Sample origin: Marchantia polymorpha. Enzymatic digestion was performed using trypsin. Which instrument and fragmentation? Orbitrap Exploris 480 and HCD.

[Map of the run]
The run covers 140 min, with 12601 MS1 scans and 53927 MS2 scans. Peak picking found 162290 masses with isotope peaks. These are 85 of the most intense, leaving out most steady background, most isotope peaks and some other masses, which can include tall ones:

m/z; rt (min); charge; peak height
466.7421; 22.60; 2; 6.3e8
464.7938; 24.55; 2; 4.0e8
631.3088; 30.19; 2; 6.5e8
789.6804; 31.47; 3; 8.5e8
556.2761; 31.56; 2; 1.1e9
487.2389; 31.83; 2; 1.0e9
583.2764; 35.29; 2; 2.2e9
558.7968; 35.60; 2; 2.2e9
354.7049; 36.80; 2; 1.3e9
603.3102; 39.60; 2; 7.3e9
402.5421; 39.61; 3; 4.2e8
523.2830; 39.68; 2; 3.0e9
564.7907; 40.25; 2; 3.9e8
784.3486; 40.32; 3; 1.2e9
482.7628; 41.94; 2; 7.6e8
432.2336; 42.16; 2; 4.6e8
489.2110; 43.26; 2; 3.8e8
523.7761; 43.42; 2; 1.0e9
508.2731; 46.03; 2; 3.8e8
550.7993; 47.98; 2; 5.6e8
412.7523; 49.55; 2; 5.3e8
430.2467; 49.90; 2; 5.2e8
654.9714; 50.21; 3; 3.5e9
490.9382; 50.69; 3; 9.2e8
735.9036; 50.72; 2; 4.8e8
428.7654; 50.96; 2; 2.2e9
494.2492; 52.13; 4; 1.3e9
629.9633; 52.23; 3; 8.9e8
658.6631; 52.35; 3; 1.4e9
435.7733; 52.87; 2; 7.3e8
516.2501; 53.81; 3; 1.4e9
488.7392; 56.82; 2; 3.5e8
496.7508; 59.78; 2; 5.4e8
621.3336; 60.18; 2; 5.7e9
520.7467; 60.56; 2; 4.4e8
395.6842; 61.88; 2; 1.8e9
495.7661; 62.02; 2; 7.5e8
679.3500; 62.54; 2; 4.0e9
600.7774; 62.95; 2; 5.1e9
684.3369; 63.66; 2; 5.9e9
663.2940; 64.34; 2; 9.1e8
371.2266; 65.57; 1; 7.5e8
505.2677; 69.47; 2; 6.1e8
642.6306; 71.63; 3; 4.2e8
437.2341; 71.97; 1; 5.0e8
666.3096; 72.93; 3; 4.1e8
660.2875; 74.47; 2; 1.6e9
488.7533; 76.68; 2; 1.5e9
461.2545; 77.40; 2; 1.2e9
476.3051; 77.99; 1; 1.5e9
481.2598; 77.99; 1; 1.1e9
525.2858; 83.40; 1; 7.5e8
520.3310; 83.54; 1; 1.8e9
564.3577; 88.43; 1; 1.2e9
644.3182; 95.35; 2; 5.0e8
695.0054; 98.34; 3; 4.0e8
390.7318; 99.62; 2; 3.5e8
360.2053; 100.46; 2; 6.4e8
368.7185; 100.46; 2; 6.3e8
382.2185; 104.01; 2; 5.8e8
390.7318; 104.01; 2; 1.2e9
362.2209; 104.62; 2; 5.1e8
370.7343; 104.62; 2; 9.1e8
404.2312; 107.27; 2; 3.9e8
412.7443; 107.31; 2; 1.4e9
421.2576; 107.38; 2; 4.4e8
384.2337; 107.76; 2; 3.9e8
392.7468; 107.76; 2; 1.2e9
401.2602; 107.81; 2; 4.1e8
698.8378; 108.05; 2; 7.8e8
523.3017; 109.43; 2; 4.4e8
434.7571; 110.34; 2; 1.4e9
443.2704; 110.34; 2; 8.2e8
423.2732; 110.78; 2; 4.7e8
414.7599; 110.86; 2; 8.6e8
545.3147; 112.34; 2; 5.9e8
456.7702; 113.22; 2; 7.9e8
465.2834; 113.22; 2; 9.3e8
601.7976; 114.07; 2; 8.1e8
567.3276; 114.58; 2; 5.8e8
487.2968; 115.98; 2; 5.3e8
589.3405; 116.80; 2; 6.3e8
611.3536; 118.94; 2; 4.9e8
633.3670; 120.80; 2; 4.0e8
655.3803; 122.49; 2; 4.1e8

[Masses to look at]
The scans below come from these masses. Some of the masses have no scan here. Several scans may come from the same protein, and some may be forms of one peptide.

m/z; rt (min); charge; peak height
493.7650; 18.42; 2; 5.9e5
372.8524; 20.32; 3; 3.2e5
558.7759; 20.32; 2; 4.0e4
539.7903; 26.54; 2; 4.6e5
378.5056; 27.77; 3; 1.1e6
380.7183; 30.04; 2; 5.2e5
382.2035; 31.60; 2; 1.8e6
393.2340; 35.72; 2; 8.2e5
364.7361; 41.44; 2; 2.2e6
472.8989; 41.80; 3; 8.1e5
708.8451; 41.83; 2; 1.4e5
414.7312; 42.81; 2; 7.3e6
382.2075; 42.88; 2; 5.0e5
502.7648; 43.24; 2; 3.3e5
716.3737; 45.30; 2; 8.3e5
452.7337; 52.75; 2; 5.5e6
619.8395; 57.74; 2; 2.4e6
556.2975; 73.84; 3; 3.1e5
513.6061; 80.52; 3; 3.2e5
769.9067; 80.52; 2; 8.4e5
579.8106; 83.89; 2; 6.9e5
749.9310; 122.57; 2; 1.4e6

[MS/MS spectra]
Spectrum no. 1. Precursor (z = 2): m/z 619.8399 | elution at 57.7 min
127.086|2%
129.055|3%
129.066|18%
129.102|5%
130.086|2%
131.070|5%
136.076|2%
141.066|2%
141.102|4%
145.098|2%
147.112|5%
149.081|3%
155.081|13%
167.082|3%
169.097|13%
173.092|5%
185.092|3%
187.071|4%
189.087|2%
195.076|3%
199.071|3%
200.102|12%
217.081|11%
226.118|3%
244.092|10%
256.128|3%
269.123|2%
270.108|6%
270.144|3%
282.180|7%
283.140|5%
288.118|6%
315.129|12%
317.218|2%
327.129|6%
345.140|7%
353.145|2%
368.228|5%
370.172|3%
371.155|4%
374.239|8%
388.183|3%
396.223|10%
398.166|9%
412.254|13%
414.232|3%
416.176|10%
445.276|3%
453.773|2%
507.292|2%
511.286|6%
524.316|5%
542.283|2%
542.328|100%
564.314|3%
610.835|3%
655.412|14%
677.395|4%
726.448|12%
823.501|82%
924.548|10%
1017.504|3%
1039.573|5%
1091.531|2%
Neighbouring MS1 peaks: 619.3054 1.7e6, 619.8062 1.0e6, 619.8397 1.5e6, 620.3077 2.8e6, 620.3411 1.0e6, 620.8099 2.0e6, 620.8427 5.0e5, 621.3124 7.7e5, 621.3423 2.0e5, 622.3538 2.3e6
Possible peptides:
- AGADTPAIPAGGLK (0.99)
Ion assignments: 129.07 = b2, 129.10 = y1-H2O, 130.09 = y1-NH3, 141.10 = internal-PA-CO, 147.11 = y1, 169.10 = internal-PA, 187.07 = internal-AD, 189.09 = internal-DT-CO, 199.07 = internal-DT-H2O, 200.10 = b3, 217.08 = internal-DT, 226.12 = internal-PAG, 244.09 = internal-GAD, 270.11 = internal-ADT-H2O, 270.14 = internal-TPA, 282.18 = internal-PAI, 283.14 = internal-PAGG, 288.12 = internal-ADT, 315.13 = b4, 317.22 = y3, 345.14 = internal-GADT, 374.24 = y4, 388.18 = a5, 396.22 = internal-PAGGL, 398.17 = b5-H2O, 412.25 = y9 2+, 416.18 = b5, 445.28 = y5, 453.77 = y10-H2O 2+, 507.29 = internal-PAIPAG, 511.29 = y11-H2O 2+, 542.33 = y6, 610.84 = precursor-H2O 2+, 655.41 = y7, 726.45 = y8, 823.50 = y9, 924.55 = y10, 1039.57 = y11

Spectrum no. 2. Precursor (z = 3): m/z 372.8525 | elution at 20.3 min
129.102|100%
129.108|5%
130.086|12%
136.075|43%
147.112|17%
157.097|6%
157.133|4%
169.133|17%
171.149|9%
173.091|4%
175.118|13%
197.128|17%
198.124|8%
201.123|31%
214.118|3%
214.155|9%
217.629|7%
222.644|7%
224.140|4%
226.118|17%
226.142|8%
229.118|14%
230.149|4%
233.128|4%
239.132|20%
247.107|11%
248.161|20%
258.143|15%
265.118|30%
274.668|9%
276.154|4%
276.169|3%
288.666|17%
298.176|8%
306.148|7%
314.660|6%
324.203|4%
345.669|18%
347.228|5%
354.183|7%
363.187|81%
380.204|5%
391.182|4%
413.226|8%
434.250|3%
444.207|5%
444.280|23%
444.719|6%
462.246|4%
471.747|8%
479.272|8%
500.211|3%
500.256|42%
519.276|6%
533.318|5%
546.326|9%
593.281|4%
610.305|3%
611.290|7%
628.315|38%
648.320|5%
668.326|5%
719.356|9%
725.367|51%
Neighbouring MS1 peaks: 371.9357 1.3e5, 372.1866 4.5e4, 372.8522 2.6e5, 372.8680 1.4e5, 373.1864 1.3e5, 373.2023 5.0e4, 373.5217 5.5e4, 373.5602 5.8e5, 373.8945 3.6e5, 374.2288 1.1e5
Possible peptides:
- VEYPQSHTR (0.99)
Ion assignments: 136.08 = immonium Y, 175.12 = y1, 198.12 = internal-PQ-CO, 201.12 = a2, 226.12 = internal-PQ, 229.12 = b2, 276.17 = y2, 306.15 = y5-NH3 2+, 314.66 = y5 2+, 354.18 = y6-H2O 2+, 363.19 = y6 2+, 413.23 = y3, 444.72 = y7 2+, 500.26 = y4, 610.31 = y5-H2O, 611.29 = y5-NH3, 628.32 = y5, 725.37 = y6
Likely interfering peptide: KHNVPVPVTK [z=3] - 147.11 = y1, 248.16 = y2, 347.23 = y3, 380.20 = b3, 444.28 = y4, 479.27 = b4

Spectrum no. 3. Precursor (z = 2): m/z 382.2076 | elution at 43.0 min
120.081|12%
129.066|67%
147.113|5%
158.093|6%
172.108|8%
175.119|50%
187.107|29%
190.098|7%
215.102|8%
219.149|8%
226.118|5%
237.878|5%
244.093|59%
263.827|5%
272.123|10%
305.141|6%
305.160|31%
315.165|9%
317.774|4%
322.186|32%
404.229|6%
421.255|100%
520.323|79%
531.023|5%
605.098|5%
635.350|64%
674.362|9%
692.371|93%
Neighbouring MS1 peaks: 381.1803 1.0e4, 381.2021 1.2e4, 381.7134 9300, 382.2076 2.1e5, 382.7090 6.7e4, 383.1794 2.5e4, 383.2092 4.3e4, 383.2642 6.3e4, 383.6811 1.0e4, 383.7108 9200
Possible peptides:
- AGDVVFR (0.99)
Ion assignments: 120.08 = immonium F, 129.07 = b2, 158.09 = y1-NH3, 175.12 = y1, 187.11 = internal-DV-CO, 215.10 = internal-DV, 244.09 = b3, 272.12 = internal-GDV, 305.16 = y2-NH3, 322.19 = y2, 404.23 = y3-NH3, 421.26 = y3, 520.32 = y4, 635.35 = y5, 674.36 = y6-H2O, 692.37 = y6

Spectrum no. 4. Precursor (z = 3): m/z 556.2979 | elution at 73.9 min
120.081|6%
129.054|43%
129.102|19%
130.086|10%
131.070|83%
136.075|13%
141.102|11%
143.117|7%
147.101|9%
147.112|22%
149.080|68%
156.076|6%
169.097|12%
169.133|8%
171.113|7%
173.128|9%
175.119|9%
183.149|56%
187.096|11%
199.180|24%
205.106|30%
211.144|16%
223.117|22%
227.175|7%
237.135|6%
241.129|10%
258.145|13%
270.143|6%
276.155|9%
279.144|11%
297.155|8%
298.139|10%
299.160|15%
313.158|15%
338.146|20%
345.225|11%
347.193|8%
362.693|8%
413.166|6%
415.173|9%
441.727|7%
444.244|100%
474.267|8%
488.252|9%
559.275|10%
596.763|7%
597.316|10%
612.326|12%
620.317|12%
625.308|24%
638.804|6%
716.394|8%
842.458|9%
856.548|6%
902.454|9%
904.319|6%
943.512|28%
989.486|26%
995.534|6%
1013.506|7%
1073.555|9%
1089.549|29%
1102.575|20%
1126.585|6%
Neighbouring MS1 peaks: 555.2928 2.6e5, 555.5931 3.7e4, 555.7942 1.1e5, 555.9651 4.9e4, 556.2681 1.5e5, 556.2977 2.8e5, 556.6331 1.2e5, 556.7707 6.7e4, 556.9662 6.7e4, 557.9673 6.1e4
Possible peptides:
- PIYNHVTGLLDPAEK (0.99)
Ion assignments: 129.10 = y1-H2O, 130.09 = y1-NH3, 136.08 = immonium Y, 147.11 = y1, 183.15 = a2, 211.14 = b2, 258.15 = y2-H2O, 276.16 = y2, 298.14 = internal-PAE, 313.16 = b5 2+, 347.19 = y3, 362.69 = b6 2+, 413.17 = internal-DPAE, 415.17 = internal-YNH, 441.73 = b8 2+, 444.24 = y4, 488.25 = b4, 559.28 = y5, 597.32 = a5, 612.33 = b11 2+, 625.31 = b5, 842.46 = y8, 943.51 = y9, 995.53 = b9

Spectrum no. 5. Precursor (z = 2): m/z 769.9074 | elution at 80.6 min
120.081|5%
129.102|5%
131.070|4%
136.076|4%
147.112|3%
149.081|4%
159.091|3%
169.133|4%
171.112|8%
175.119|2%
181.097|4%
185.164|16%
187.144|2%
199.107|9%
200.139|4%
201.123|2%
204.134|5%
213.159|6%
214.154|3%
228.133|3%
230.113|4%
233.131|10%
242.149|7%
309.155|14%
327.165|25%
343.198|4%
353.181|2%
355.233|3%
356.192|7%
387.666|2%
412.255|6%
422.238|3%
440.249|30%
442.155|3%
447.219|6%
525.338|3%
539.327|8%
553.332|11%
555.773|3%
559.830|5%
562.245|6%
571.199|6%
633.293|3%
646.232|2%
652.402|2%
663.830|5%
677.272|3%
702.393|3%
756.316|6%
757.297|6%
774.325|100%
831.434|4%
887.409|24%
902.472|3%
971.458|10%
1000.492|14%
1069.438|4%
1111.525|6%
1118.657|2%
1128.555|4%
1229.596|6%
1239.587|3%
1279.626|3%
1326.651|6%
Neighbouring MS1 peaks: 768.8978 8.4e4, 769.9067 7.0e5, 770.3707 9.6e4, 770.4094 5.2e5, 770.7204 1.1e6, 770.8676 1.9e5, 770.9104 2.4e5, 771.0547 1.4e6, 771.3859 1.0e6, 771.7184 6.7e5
Possible peptides:
- VLPTQLIPDDNEGK (0.99)
Ion assignments: 129.10 = y1-H2O, 147.11 = y1, 171.11 = internal-PT-CO, 181.10 = internal-PT-H2O, 185.16 = a2, 199.11 = internal-PT, 204.13 = y2, 213.16 = b2, 214.15 = internal-QL-CO, 230.11 = internal-TQ, 242.15 = internal-QL, 309.16 = internal-PTQ-H2O, 327.17 = internal-PTQ, 343.20 = internal-TQL, 355.23 = internal-QLI, 387.67 = y7 2+, 440.25 = internal-LPTQ, 442.16 = internal-PDDN, 447.22 = y4, 553.33 = internal-PTQLI, 555.77 = y10-H2O 2+, 562.25 = y5, 571.20 = internal-PDDNE, 652.40 = b6, 663.83 = y12 2+, 677.27 = y6, 756.32 = y7-H2O, 757.30 = y7-NH3, 774.33 = y7, 887.41 = y8, 1000.49 = y9, 1111.53 = y10-NH3, 1128.56 = y10, 1229.60 = y11, 1326.65 = y12

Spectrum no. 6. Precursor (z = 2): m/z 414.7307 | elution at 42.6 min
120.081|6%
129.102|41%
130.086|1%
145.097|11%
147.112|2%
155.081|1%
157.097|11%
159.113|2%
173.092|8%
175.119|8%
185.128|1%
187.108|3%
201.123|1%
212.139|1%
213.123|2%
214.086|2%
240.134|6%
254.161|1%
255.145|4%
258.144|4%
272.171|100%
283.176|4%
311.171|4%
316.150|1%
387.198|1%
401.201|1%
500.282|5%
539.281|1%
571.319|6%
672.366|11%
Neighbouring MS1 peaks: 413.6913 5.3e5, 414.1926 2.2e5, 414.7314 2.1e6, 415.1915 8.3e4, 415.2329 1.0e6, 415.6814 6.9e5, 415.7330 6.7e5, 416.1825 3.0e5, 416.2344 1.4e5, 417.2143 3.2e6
Possible peptides:
- GVTALDPR (0.99)
Ion assignments: 129.10 = a2, 145.10 = internal-TA-CO, 155.08 = internal-TA-H2O, 157.10 = b2, 173.09 = internal-TA, 175.12 = y1, 185.13 = internal-AL, 201.12 = internal-VT, 240.13 = b3-H2O, 254.16 = y2-H2O, 255.15 = y2-NH3, 258.14 = b3, 272.17 = y2, 311.17 = b4-H2O, 387.20 = y3, 401.20 = internal-TALD, 500.28 = y4, 539.28 = b6-H2O, 571.32 = y5, 672.37 = y6

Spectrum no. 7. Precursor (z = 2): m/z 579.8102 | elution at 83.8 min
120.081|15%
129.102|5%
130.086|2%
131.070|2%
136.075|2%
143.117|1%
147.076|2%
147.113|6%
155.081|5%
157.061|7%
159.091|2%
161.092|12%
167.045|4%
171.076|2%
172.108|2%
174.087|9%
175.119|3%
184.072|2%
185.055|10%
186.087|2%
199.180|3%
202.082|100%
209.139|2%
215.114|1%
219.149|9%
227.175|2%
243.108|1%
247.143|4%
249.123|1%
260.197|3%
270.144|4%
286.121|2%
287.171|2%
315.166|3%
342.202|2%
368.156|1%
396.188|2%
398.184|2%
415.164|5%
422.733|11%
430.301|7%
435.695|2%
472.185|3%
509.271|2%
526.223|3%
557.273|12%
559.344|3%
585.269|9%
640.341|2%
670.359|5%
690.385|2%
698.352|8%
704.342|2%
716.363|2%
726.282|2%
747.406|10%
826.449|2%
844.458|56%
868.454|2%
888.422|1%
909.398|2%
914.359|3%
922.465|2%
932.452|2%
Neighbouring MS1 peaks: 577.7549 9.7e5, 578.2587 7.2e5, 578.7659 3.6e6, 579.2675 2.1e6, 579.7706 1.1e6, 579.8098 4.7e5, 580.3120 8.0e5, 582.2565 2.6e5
Possible peptides:
- SNIPGMEGLLK (0.99)
Ion assignments: 129.10 = y1-H2O, 130.09 = y1-NH3, 147.11 = y1, 155.08 = internal-PG, 174.09 = a2, 184.07 = b2-H2O, 185.06 = b2-NH3, 199.18 = internal-LL-CO, 202.08 = b2, 227.18 = internal-LL, 260.20 = y2, 286.12 = internal-PGM, 287.17 = a3, 315.17 = b3, 415.16 = internal-PGME, 422.73 = y8 2+, 430.30 = y4, 472.19 = internal-PGMEG, 559.34 = y5, 585.27 = internal-PGMEGL, 690.39 = y6, 747.41 = y7, 826.45 = y8-H2O, 844.46 = y8

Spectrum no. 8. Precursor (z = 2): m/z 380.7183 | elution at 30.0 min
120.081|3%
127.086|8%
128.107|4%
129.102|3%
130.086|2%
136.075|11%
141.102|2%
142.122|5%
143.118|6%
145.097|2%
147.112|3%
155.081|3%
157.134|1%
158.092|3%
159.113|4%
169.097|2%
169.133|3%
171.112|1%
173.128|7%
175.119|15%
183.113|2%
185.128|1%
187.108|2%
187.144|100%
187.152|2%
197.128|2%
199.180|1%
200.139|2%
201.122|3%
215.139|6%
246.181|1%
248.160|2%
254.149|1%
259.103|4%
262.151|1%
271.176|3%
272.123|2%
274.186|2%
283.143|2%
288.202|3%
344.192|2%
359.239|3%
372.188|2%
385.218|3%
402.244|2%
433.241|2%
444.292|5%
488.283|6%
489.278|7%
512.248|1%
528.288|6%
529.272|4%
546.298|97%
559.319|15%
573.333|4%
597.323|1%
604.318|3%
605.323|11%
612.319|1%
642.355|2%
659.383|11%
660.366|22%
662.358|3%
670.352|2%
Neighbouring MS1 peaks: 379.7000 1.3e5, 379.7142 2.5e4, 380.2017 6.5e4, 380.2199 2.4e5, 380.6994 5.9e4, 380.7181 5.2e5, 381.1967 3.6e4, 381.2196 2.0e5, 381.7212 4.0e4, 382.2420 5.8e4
Possible peptides:
- TLGSNIR (0.95)
Ion assignments: 143.12 = internal-LG-CO, 158.09 = y1-NH3, 171.11 = internal-LG, 175.12 = y1, 187.14 = a2, 197.13 = b2-H2O, 215.14 = b2, 254.15 = b3-H2O, 259.10 = internal-GSN, 271.18 = y2-NH3, 288.20 = y2, 372.19 = internal-LGSN, 385.22 = y3-NH3, 402.24 = y3, 489.28 = y4, 528.29 = y5-H2O, 529.27 = y5-NH3, 546.30 = y5, 642.36 = y6-NH3, 659.38 = y6

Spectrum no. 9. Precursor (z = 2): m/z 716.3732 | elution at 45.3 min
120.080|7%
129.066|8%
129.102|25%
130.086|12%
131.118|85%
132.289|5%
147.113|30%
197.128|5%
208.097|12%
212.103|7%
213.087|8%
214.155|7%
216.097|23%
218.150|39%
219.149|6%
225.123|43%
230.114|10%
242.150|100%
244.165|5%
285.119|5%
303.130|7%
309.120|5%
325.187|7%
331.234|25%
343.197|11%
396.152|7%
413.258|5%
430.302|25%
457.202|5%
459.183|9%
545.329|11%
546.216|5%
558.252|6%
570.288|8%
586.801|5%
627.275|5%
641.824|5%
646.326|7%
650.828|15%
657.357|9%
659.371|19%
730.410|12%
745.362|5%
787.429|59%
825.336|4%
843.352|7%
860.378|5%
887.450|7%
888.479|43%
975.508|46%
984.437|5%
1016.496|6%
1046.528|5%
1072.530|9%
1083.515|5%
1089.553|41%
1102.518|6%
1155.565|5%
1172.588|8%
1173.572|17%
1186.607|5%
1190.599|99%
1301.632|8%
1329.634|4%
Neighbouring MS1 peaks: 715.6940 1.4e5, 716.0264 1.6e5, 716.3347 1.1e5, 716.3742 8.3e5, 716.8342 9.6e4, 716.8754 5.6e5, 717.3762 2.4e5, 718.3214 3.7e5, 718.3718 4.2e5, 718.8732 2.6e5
Possible peptides:
- LQTNSTGANDVLAK (0.99)
Ion assignments: 129.07 = internal-GA, 129.10 = y1-H2O, 130.09 = y1-NH3, 147.11 = y1, 212.10 = internal-QT-H2O, 214.16 = a2, 216.10 = internal-TN, 218.15 = y2, 225.12 = b2-NH3, 230.11 = internal-QT, 242.15 = b2, 285.12 = internal-TNS-H2O, 303.13 = internal-TNS, 325.19 = b3-H2O, 331.23 = y3, 343.20 = b3, 430.30 = y4, 545.33 = y5, 586.80 = y12-H2O 2+, 650.83 = y13-H2O 2+, 659.37 = y6, 730.41 = y7, 787.43 = y8, 888.48 = y9, 975.51 = y10, 984.44 = b10-H2O, 1072.53 = y11-NH3, 1083.52 = b11-H2O, 1089.55 = y11, 1172.59 = y12-H2O, 1173.57 = y12-NH3, 1190.60 = y12, 1301.63 = y13-NH3

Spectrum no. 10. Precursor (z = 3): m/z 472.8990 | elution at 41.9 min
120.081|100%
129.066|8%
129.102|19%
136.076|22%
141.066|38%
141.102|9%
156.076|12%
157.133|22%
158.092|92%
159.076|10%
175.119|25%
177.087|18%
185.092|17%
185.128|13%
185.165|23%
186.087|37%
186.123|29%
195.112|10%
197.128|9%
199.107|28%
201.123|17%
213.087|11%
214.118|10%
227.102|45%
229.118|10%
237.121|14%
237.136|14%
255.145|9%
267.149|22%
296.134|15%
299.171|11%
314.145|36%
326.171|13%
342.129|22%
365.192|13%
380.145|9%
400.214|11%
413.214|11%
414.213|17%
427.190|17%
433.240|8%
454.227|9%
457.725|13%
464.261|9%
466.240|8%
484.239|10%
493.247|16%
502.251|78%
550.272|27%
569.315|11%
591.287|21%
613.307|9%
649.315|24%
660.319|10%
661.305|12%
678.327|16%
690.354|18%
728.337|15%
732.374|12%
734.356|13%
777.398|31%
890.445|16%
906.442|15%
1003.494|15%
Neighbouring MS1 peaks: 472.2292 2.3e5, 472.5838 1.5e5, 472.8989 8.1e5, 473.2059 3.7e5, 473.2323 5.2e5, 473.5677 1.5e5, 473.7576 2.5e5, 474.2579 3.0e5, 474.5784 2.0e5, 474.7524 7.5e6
Possible peptides:
- NALDPEVQHVHSA (0.99)
Ion assignments: 158.09 = a2, 159.08 = y2-H2O, 177.09 = y2, 186.09 = b2, 296.13 = y3-H2O, 299.17 = b3, 314.15 = y3, 326.17 = internal-LDP, 342.13 = internal-DPE, 365.19 = internal-VQH, 413.21 = y4, 454.23 = internal-PEVQ, 464.26 = internal-VQHV, 502.25 = y9 2+, 550.27 = y5, 591.29 = internal-PEVQH, 660.32 = y6-H2O, 661.31 = y6-NH3, 678.33 = y6, 690.35 = internal-PEVQHV, 777.40 = y7, 906.44 = y8, 1003.49 = y9

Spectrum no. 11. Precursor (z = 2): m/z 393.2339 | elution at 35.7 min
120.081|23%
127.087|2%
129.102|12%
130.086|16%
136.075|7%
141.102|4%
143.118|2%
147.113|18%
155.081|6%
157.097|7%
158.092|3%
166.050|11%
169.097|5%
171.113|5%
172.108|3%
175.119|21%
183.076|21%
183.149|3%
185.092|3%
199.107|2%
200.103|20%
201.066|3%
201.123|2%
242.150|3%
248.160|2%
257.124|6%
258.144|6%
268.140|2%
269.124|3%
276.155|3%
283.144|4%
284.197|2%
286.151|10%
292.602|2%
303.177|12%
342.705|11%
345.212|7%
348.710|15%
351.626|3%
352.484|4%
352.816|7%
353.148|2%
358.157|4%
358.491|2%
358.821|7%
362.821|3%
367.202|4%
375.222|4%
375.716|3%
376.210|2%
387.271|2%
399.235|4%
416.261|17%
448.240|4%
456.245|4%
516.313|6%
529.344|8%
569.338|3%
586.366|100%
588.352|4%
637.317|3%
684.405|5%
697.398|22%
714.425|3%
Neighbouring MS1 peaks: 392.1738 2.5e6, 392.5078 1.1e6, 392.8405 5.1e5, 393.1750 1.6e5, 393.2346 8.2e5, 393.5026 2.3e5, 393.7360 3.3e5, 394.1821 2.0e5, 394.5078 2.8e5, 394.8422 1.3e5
Possible peptides:
- AQGLLQR (0.95)
Ion assignments: 143.12 = internal-GL-CO, 158.09 = y1-NH3, 171.11 = internal-GL, 172.11 = a2, 175.12 = y1, 183.08 = b2-NH3, 200.10 = b2, 242.15 = internal-LQ, 257.12 = b3, 284.20 = internal-GLL, 286.15 = y2-NH3, 303.18 = y2, 399.24 = y3-NH3, 416.26 = y3, 529.34 = y4, 569.34 = y5-NH3, 586.37 = y5, 697.40 = y6-NH3, 714.43 = y6

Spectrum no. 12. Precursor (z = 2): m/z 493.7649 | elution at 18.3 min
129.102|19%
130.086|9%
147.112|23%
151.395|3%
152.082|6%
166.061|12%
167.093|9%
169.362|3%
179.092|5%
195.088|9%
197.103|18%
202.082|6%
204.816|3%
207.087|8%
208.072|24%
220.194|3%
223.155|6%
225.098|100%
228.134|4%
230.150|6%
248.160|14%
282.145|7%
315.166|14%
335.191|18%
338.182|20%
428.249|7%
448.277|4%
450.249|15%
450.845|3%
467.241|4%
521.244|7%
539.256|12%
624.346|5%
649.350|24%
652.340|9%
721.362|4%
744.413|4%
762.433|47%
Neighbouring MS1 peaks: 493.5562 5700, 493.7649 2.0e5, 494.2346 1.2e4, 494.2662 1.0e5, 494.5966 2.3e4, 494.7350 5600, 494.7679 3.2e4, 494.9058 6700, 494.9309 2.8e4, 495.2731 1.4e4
Possible peptides:
- SHLSNISTK (0.99)
Ion assignments: 129.10 = y1-H2O, 130.09 = y1-NH3, 147.11 = y1, 197.10 = a2, 202.08 = internal-SN, 207.09 = b2-H2O, 225.10 = b2, 228.13 = internal-NI, 230.15 = y2-H2O, 248.16 = y2, 315.17 = internal-LSN, 335.19 = y3, 338.18 = b3, 428.25 = internal-LSNI, 448.28 = y4, 450.25 = y8 2+, 521.24 = b5-H2O, 539.26 = b5, 624.35 = a6, 649.35 = y6, 652.34 = b6, 721.36 = b7-H2O, 762.43 = y7

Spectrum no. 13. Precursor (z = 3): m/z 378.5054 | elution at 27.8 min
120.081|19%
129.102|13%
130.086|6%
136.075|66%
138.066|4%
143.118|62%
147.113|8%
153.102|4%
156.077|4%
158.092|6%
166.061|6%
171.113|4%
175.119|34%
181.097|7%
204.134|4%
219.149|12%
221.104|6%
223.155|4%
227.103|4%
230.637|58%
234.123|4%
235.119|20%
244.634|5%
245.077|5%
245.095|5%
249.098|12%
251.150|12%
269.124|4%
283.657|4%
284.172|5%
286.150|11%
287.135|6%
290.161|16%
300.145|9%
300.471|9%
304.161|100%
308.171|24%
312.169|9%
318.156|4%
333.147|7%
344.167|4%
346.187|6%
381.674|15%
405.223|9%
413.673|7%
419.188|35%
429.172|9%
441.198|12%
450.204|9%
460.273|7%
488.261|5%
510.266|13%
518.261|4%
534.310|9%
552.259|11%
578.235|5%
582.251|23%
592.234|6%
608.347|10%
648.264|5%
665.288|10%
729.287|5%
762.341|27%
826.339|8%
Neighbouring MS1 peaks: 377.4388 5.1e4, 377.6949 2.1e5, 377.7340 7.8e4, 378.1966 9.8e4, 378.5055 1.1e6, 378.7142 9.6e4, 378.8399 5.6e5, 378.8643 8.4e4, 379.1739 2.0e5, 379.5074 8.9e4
Possible peptides:
- GLHPM(+15.99)YDER (0.99)
Ion assignments: 136.08 = immonium Y, 143.12 = a2, 153.10 = b2-H2O, 158.09 = y1-NH3, 171.11 = b2, 175.12 = y1, 223.16 = internal-LH-CO, 235.12 = internal-HP, 245.08 = internal-DE, 245.10 = internal-PM(+15.99), 251.15 = internal-LH, 286.15 = y2-H2O, 287.14 = y2-NH3, 290.16 = b3-H2O, 304.16 = y2, 308.17 = b3, 381.67 = y6-CH4SO 2+, 405.22 = b4, 413.67 = y6 2+, 419.19 = y3, 488.26 = b5-CH4SO, 552.26 = b5, 582.25 = y4, 665.29 = y5-CH4SO, 729.29 = y5, 762.34 = y6-CH4SO, 826.34 = y6

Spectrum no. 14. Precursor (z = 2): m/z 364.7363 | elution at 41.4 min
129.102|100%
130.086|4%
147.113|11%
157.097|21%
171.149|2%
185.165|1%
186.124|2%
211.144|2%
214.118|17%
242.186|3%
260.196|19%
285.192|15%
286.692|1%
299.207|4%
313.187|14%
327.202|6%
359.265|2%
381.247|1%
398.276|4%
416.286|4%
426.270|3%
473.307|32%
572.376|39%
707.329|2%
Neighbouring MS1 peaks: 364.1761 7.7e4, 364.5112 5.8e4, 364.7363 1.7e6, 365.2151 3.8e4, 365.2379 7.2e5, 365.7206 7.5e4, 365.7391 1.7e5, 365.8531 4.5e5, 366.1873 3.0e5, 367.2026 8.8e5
Possible peptides:
- GVVGGVIK (0.99)
Ion assignments: 129.10 = a2, 130.09 = y1-NH3, 147.11 = y1, 157.10 = b2, 214.12 = internal-VGG, 242.19 = y2-H2O, 260.20 = y2, 285.19 = a4, 286.69 = y6 2+, 313.19 = b4, 327.20 = internal-GGVI, 359.27 = y3, 398.28 = y4-H2O, 416.29 = y4, 473.31 = y5, 572.38 = y6

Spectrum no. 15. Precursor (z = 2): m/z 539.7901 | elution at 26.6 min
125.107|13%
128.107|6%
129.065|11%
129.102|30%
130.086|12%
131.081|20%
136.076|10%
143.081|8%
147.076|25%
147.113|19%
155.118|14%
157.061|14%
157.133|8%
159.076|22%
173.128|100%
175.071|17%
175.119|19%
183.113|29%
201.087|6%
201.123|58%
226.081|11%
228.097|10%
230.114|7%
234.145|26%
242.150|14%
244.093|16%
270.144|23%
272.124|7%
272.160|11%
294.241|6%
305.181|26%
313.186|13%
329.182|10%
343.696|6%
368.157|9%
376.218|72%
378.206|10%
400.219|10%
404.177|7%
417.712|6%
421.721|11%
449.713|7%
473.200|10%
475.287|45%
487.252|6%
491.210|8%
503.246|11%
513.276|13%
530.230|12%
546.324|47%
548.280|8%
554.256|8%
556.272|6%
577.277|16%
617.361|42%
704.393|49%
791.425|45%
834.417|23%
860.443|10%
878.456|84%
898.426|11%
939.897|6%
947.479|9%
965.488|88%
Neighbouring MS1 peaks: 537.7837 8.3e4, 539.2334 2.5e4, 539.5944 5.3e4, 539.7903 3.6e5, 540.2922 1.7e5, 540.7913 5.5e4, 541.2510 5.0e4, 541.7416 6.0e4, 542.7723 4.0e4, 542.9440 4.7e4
Possible peptides:
- LSSSSAAVAASK (0.99)
Ion assignments: 129.10 = y1-H2O, 130.09 = y1-NH3, 131.08 = internal-SA-CO, 143.08 = internal-AA, 147.08 = internal-SS-CO, 147.11 = y1, 157.06 = internal-SS-H2O, 159.08 = internal-SA, 173.13 = a2, 175.07 = internal-SS, 183.11 = b2-H2O, 201.12 = b2, 230.11 = internal-SAA, 234.15 = y2, 242.15 = internal-AAV, 270.14 = b3-H2O, 305.18 = y3, 313.19 = internal-AAVA, 329.18 = internal-SAAV, 343.70 = y8-H2O 2+, 376.22 = y4, 475.29 = y5, 546.32 = y6, 617.36 = y7, 704.39 = y8, 791.43 = y9, 860.44 = y10-H2O, 878.46 = y10, 947.48 = y11-H2O, 965.49 = y11

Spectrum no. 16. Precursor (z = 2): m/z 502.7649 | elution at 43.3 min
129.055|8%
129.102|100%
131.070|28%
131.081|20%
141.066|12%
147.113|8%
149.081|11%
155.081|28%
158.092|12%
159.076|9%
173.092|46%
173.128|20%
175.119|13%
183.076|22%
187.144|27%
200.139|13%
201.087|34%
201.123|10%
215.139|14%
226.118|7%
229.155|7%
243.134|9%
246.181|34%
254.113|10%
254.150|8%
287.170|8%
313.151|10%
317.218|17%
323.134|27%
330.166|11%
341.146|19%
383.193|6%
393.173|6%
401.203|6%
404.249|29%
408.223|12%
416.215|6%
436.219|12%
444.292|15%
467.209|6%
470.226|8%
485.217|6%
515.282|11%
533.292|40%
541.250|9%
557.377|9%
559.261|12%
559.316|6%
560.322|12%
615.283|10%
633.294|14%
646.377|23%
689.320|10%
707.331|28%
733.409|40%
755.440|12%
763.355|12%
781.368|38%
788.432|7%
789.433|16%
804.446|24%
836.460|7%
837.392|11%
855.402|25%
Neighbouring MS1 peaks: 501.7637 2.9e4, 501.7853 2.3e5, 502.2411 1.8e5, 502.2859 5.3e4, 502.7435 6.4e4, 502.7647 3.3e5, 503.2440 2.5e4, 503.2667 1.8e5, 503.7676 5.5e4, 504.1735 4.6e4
Possible peptides:
- EAASLESAKV (0.99)
Ion assignments: 173.09 = a2, 183.08 = b2-H2O, 201.09 = b2, 229.16 = y2-NH3, 246.18 = y2, 254.11 = b3-H2O, 287.17 = internal-SAK, 317.22 = y3, 330.17 = internal-SLE, 341.15 = b4-H2O, 401.20 = internal-ASLE, 404.25 = y4, 416.22 = internal-ESAK, 515.28 = y5-H2O, 533.29 = y5, 646.38 = y6, 733.41 = y7, 804.45 = y8

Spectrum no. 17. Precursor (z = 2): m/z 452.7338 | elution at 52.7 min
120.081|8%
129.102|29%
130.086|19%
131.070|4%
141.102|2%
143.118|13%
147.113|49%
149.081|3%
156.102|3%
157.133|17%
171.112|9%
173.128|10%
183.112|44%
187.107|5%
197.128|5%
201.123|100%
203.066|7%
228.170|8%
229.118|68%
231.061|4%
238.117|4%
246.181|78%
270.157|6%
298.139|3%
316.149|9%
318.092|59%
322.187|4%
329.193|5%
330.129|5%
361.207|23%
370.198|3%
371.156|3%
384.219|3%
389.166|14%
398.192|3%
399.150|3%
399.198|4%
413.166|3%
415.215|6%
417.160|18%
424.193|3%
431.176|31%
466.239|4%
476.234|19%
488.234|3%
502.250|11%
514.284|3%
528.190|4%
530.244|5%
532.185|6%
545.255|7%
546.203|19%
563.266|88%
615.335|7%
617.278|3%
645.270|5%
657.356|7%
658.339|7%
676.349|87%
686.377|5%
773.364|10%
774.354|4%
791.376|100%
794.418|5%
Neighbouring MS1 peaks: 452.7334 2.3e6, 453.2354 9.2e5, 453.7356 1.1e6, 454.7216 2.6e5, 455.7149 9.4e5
Possible peptides:
- LDISDDVK (0.99)
Ion assignments: 129.10 = y1-H2O, 130.09 = y1-NH3, 147.11 = y1, 201.12 = a2, 203.07 = internal-SD, 228.17 = y2-H2O, 229.12 = b2, 231.06 = internal-DD, 246.18 = y2, 298.14 = internal-DIS-H2O, 316.15 = internal-DIS, 318.09 = internal-SDD, 330.13 = internal-DDV, 361.21 = y3, 417.16 = internal-SDDV, 431.18 = internal-DISD, 476.23 = y4, 545.26 = y5-H2O, 563.27 = y5, 658.34 = y6-H2O, 676.35 = y6, 773.36 = y7-H2O, 774.35 = y7-NH3, 791.38 = y7

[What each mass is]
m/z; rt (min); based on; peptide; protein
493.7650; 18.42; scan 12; SHLSNISTK; Phosphoribulokinase (A0A176WTE0)
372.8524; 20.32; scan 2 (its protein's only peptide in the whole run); VEYPQSHTR; Protein kinase domain-containing protein (A0A176W739) (rests on one peptide)
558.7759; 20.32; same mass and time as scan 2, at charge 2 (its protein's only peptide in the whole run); VEYPQSHTR; Protein kinase domain-containing protein (A0A176W739) (rests on one peptide)
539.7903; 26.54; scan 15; LSSSSAAVAASK; Uncharacterized protein (A0A176VQP5)
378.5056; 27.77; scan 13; GLHPM(+15.99)YDER; Phosphoribulokinase (A0A176WTE0)
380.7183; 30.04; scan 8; TLGSNIR; V-SNARE coiled-coil homology domain-containing protein (A0A176VS82)
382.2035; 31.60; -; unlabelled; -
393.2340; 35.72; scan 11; AQGLLQR; Uncharacterized protein (A0A176WE89)
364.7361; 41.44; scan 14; GVVGGVIK; V-SNARE coiled-coil homology domain-containing protein (A0A176VS82)
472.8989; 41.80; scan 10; NALDPEVQHVHSA; V-SNARE coiled-coil homology domain-containing protein (A0A176VS82)
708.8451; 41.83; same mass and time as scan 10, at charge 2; NALDPEVQHVHSA; V-SNARE coiled-coil homology domain-containing protein (A0A176VS82)
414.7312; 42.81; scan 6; GVTALDPR; Phosphoribulokinase (A0A176WTE0)
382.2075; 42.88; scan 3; AGDVVFR; Phospholipase A1 (A0A176W5H7)
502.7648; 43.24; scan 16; EAASLESAKV; Phosphoribulokinase (A0A176WTE0)
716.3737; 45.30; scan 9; LQTNSTGANDVLAK; Uncharacterized protein (A0A176WE89)
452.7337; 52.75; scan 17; LDISDDVK; Phosphoribulokinase (A0A176WTE0)
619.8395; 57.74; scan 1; AGADTPAIPAGGLK; V-SNARE coiled-coil homology domain-containing protein (A0A176VS82)
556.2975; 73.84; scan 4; PIYNHVTGLLDPAEK; Phosphoribulokinase (A0A176WTE0)
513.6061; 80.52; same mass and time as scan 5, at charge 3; VLPTQLIPDDNEGK; Phosphoribulokinase (A0A176WTE0)
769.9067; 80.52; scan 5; VLPTQLIPDDNEGK; Phosphoribulokinase (A0A176WTE0)
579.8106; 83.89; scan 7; SNIPGMEGLLK; V-SNARE coiled-coil homology domain-containing protein (A0A176VS82)
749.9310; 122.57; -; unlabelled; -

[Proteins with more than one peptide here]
- Scans 1, 7, 8, 10 and 14: 5 peptides of V-SNARE coiled-coil homology domain-containing protein (AXG93_4776s1060, A0A176VS82). These scans cover residues 10-23, 886-892, 948-966 and 970-982 of its 1144 residues.
- Scans 4, 5, 6, 12, 13, 16 and 17: 7 peptides of Phosphoribulokinase (AXG93_4225s1160, A0A176WTE0). These scans cover residues 158-165, 188-202, 213-221, 232-239, 286-299, 376-384 and 428-437 of its 437 residues.
- Scans 9 and 11: 2 peptides of Uncharacterized protein (AXG93_2018s1200, A0A176WE89). These scans cover residues 96-116 of its 698 residues.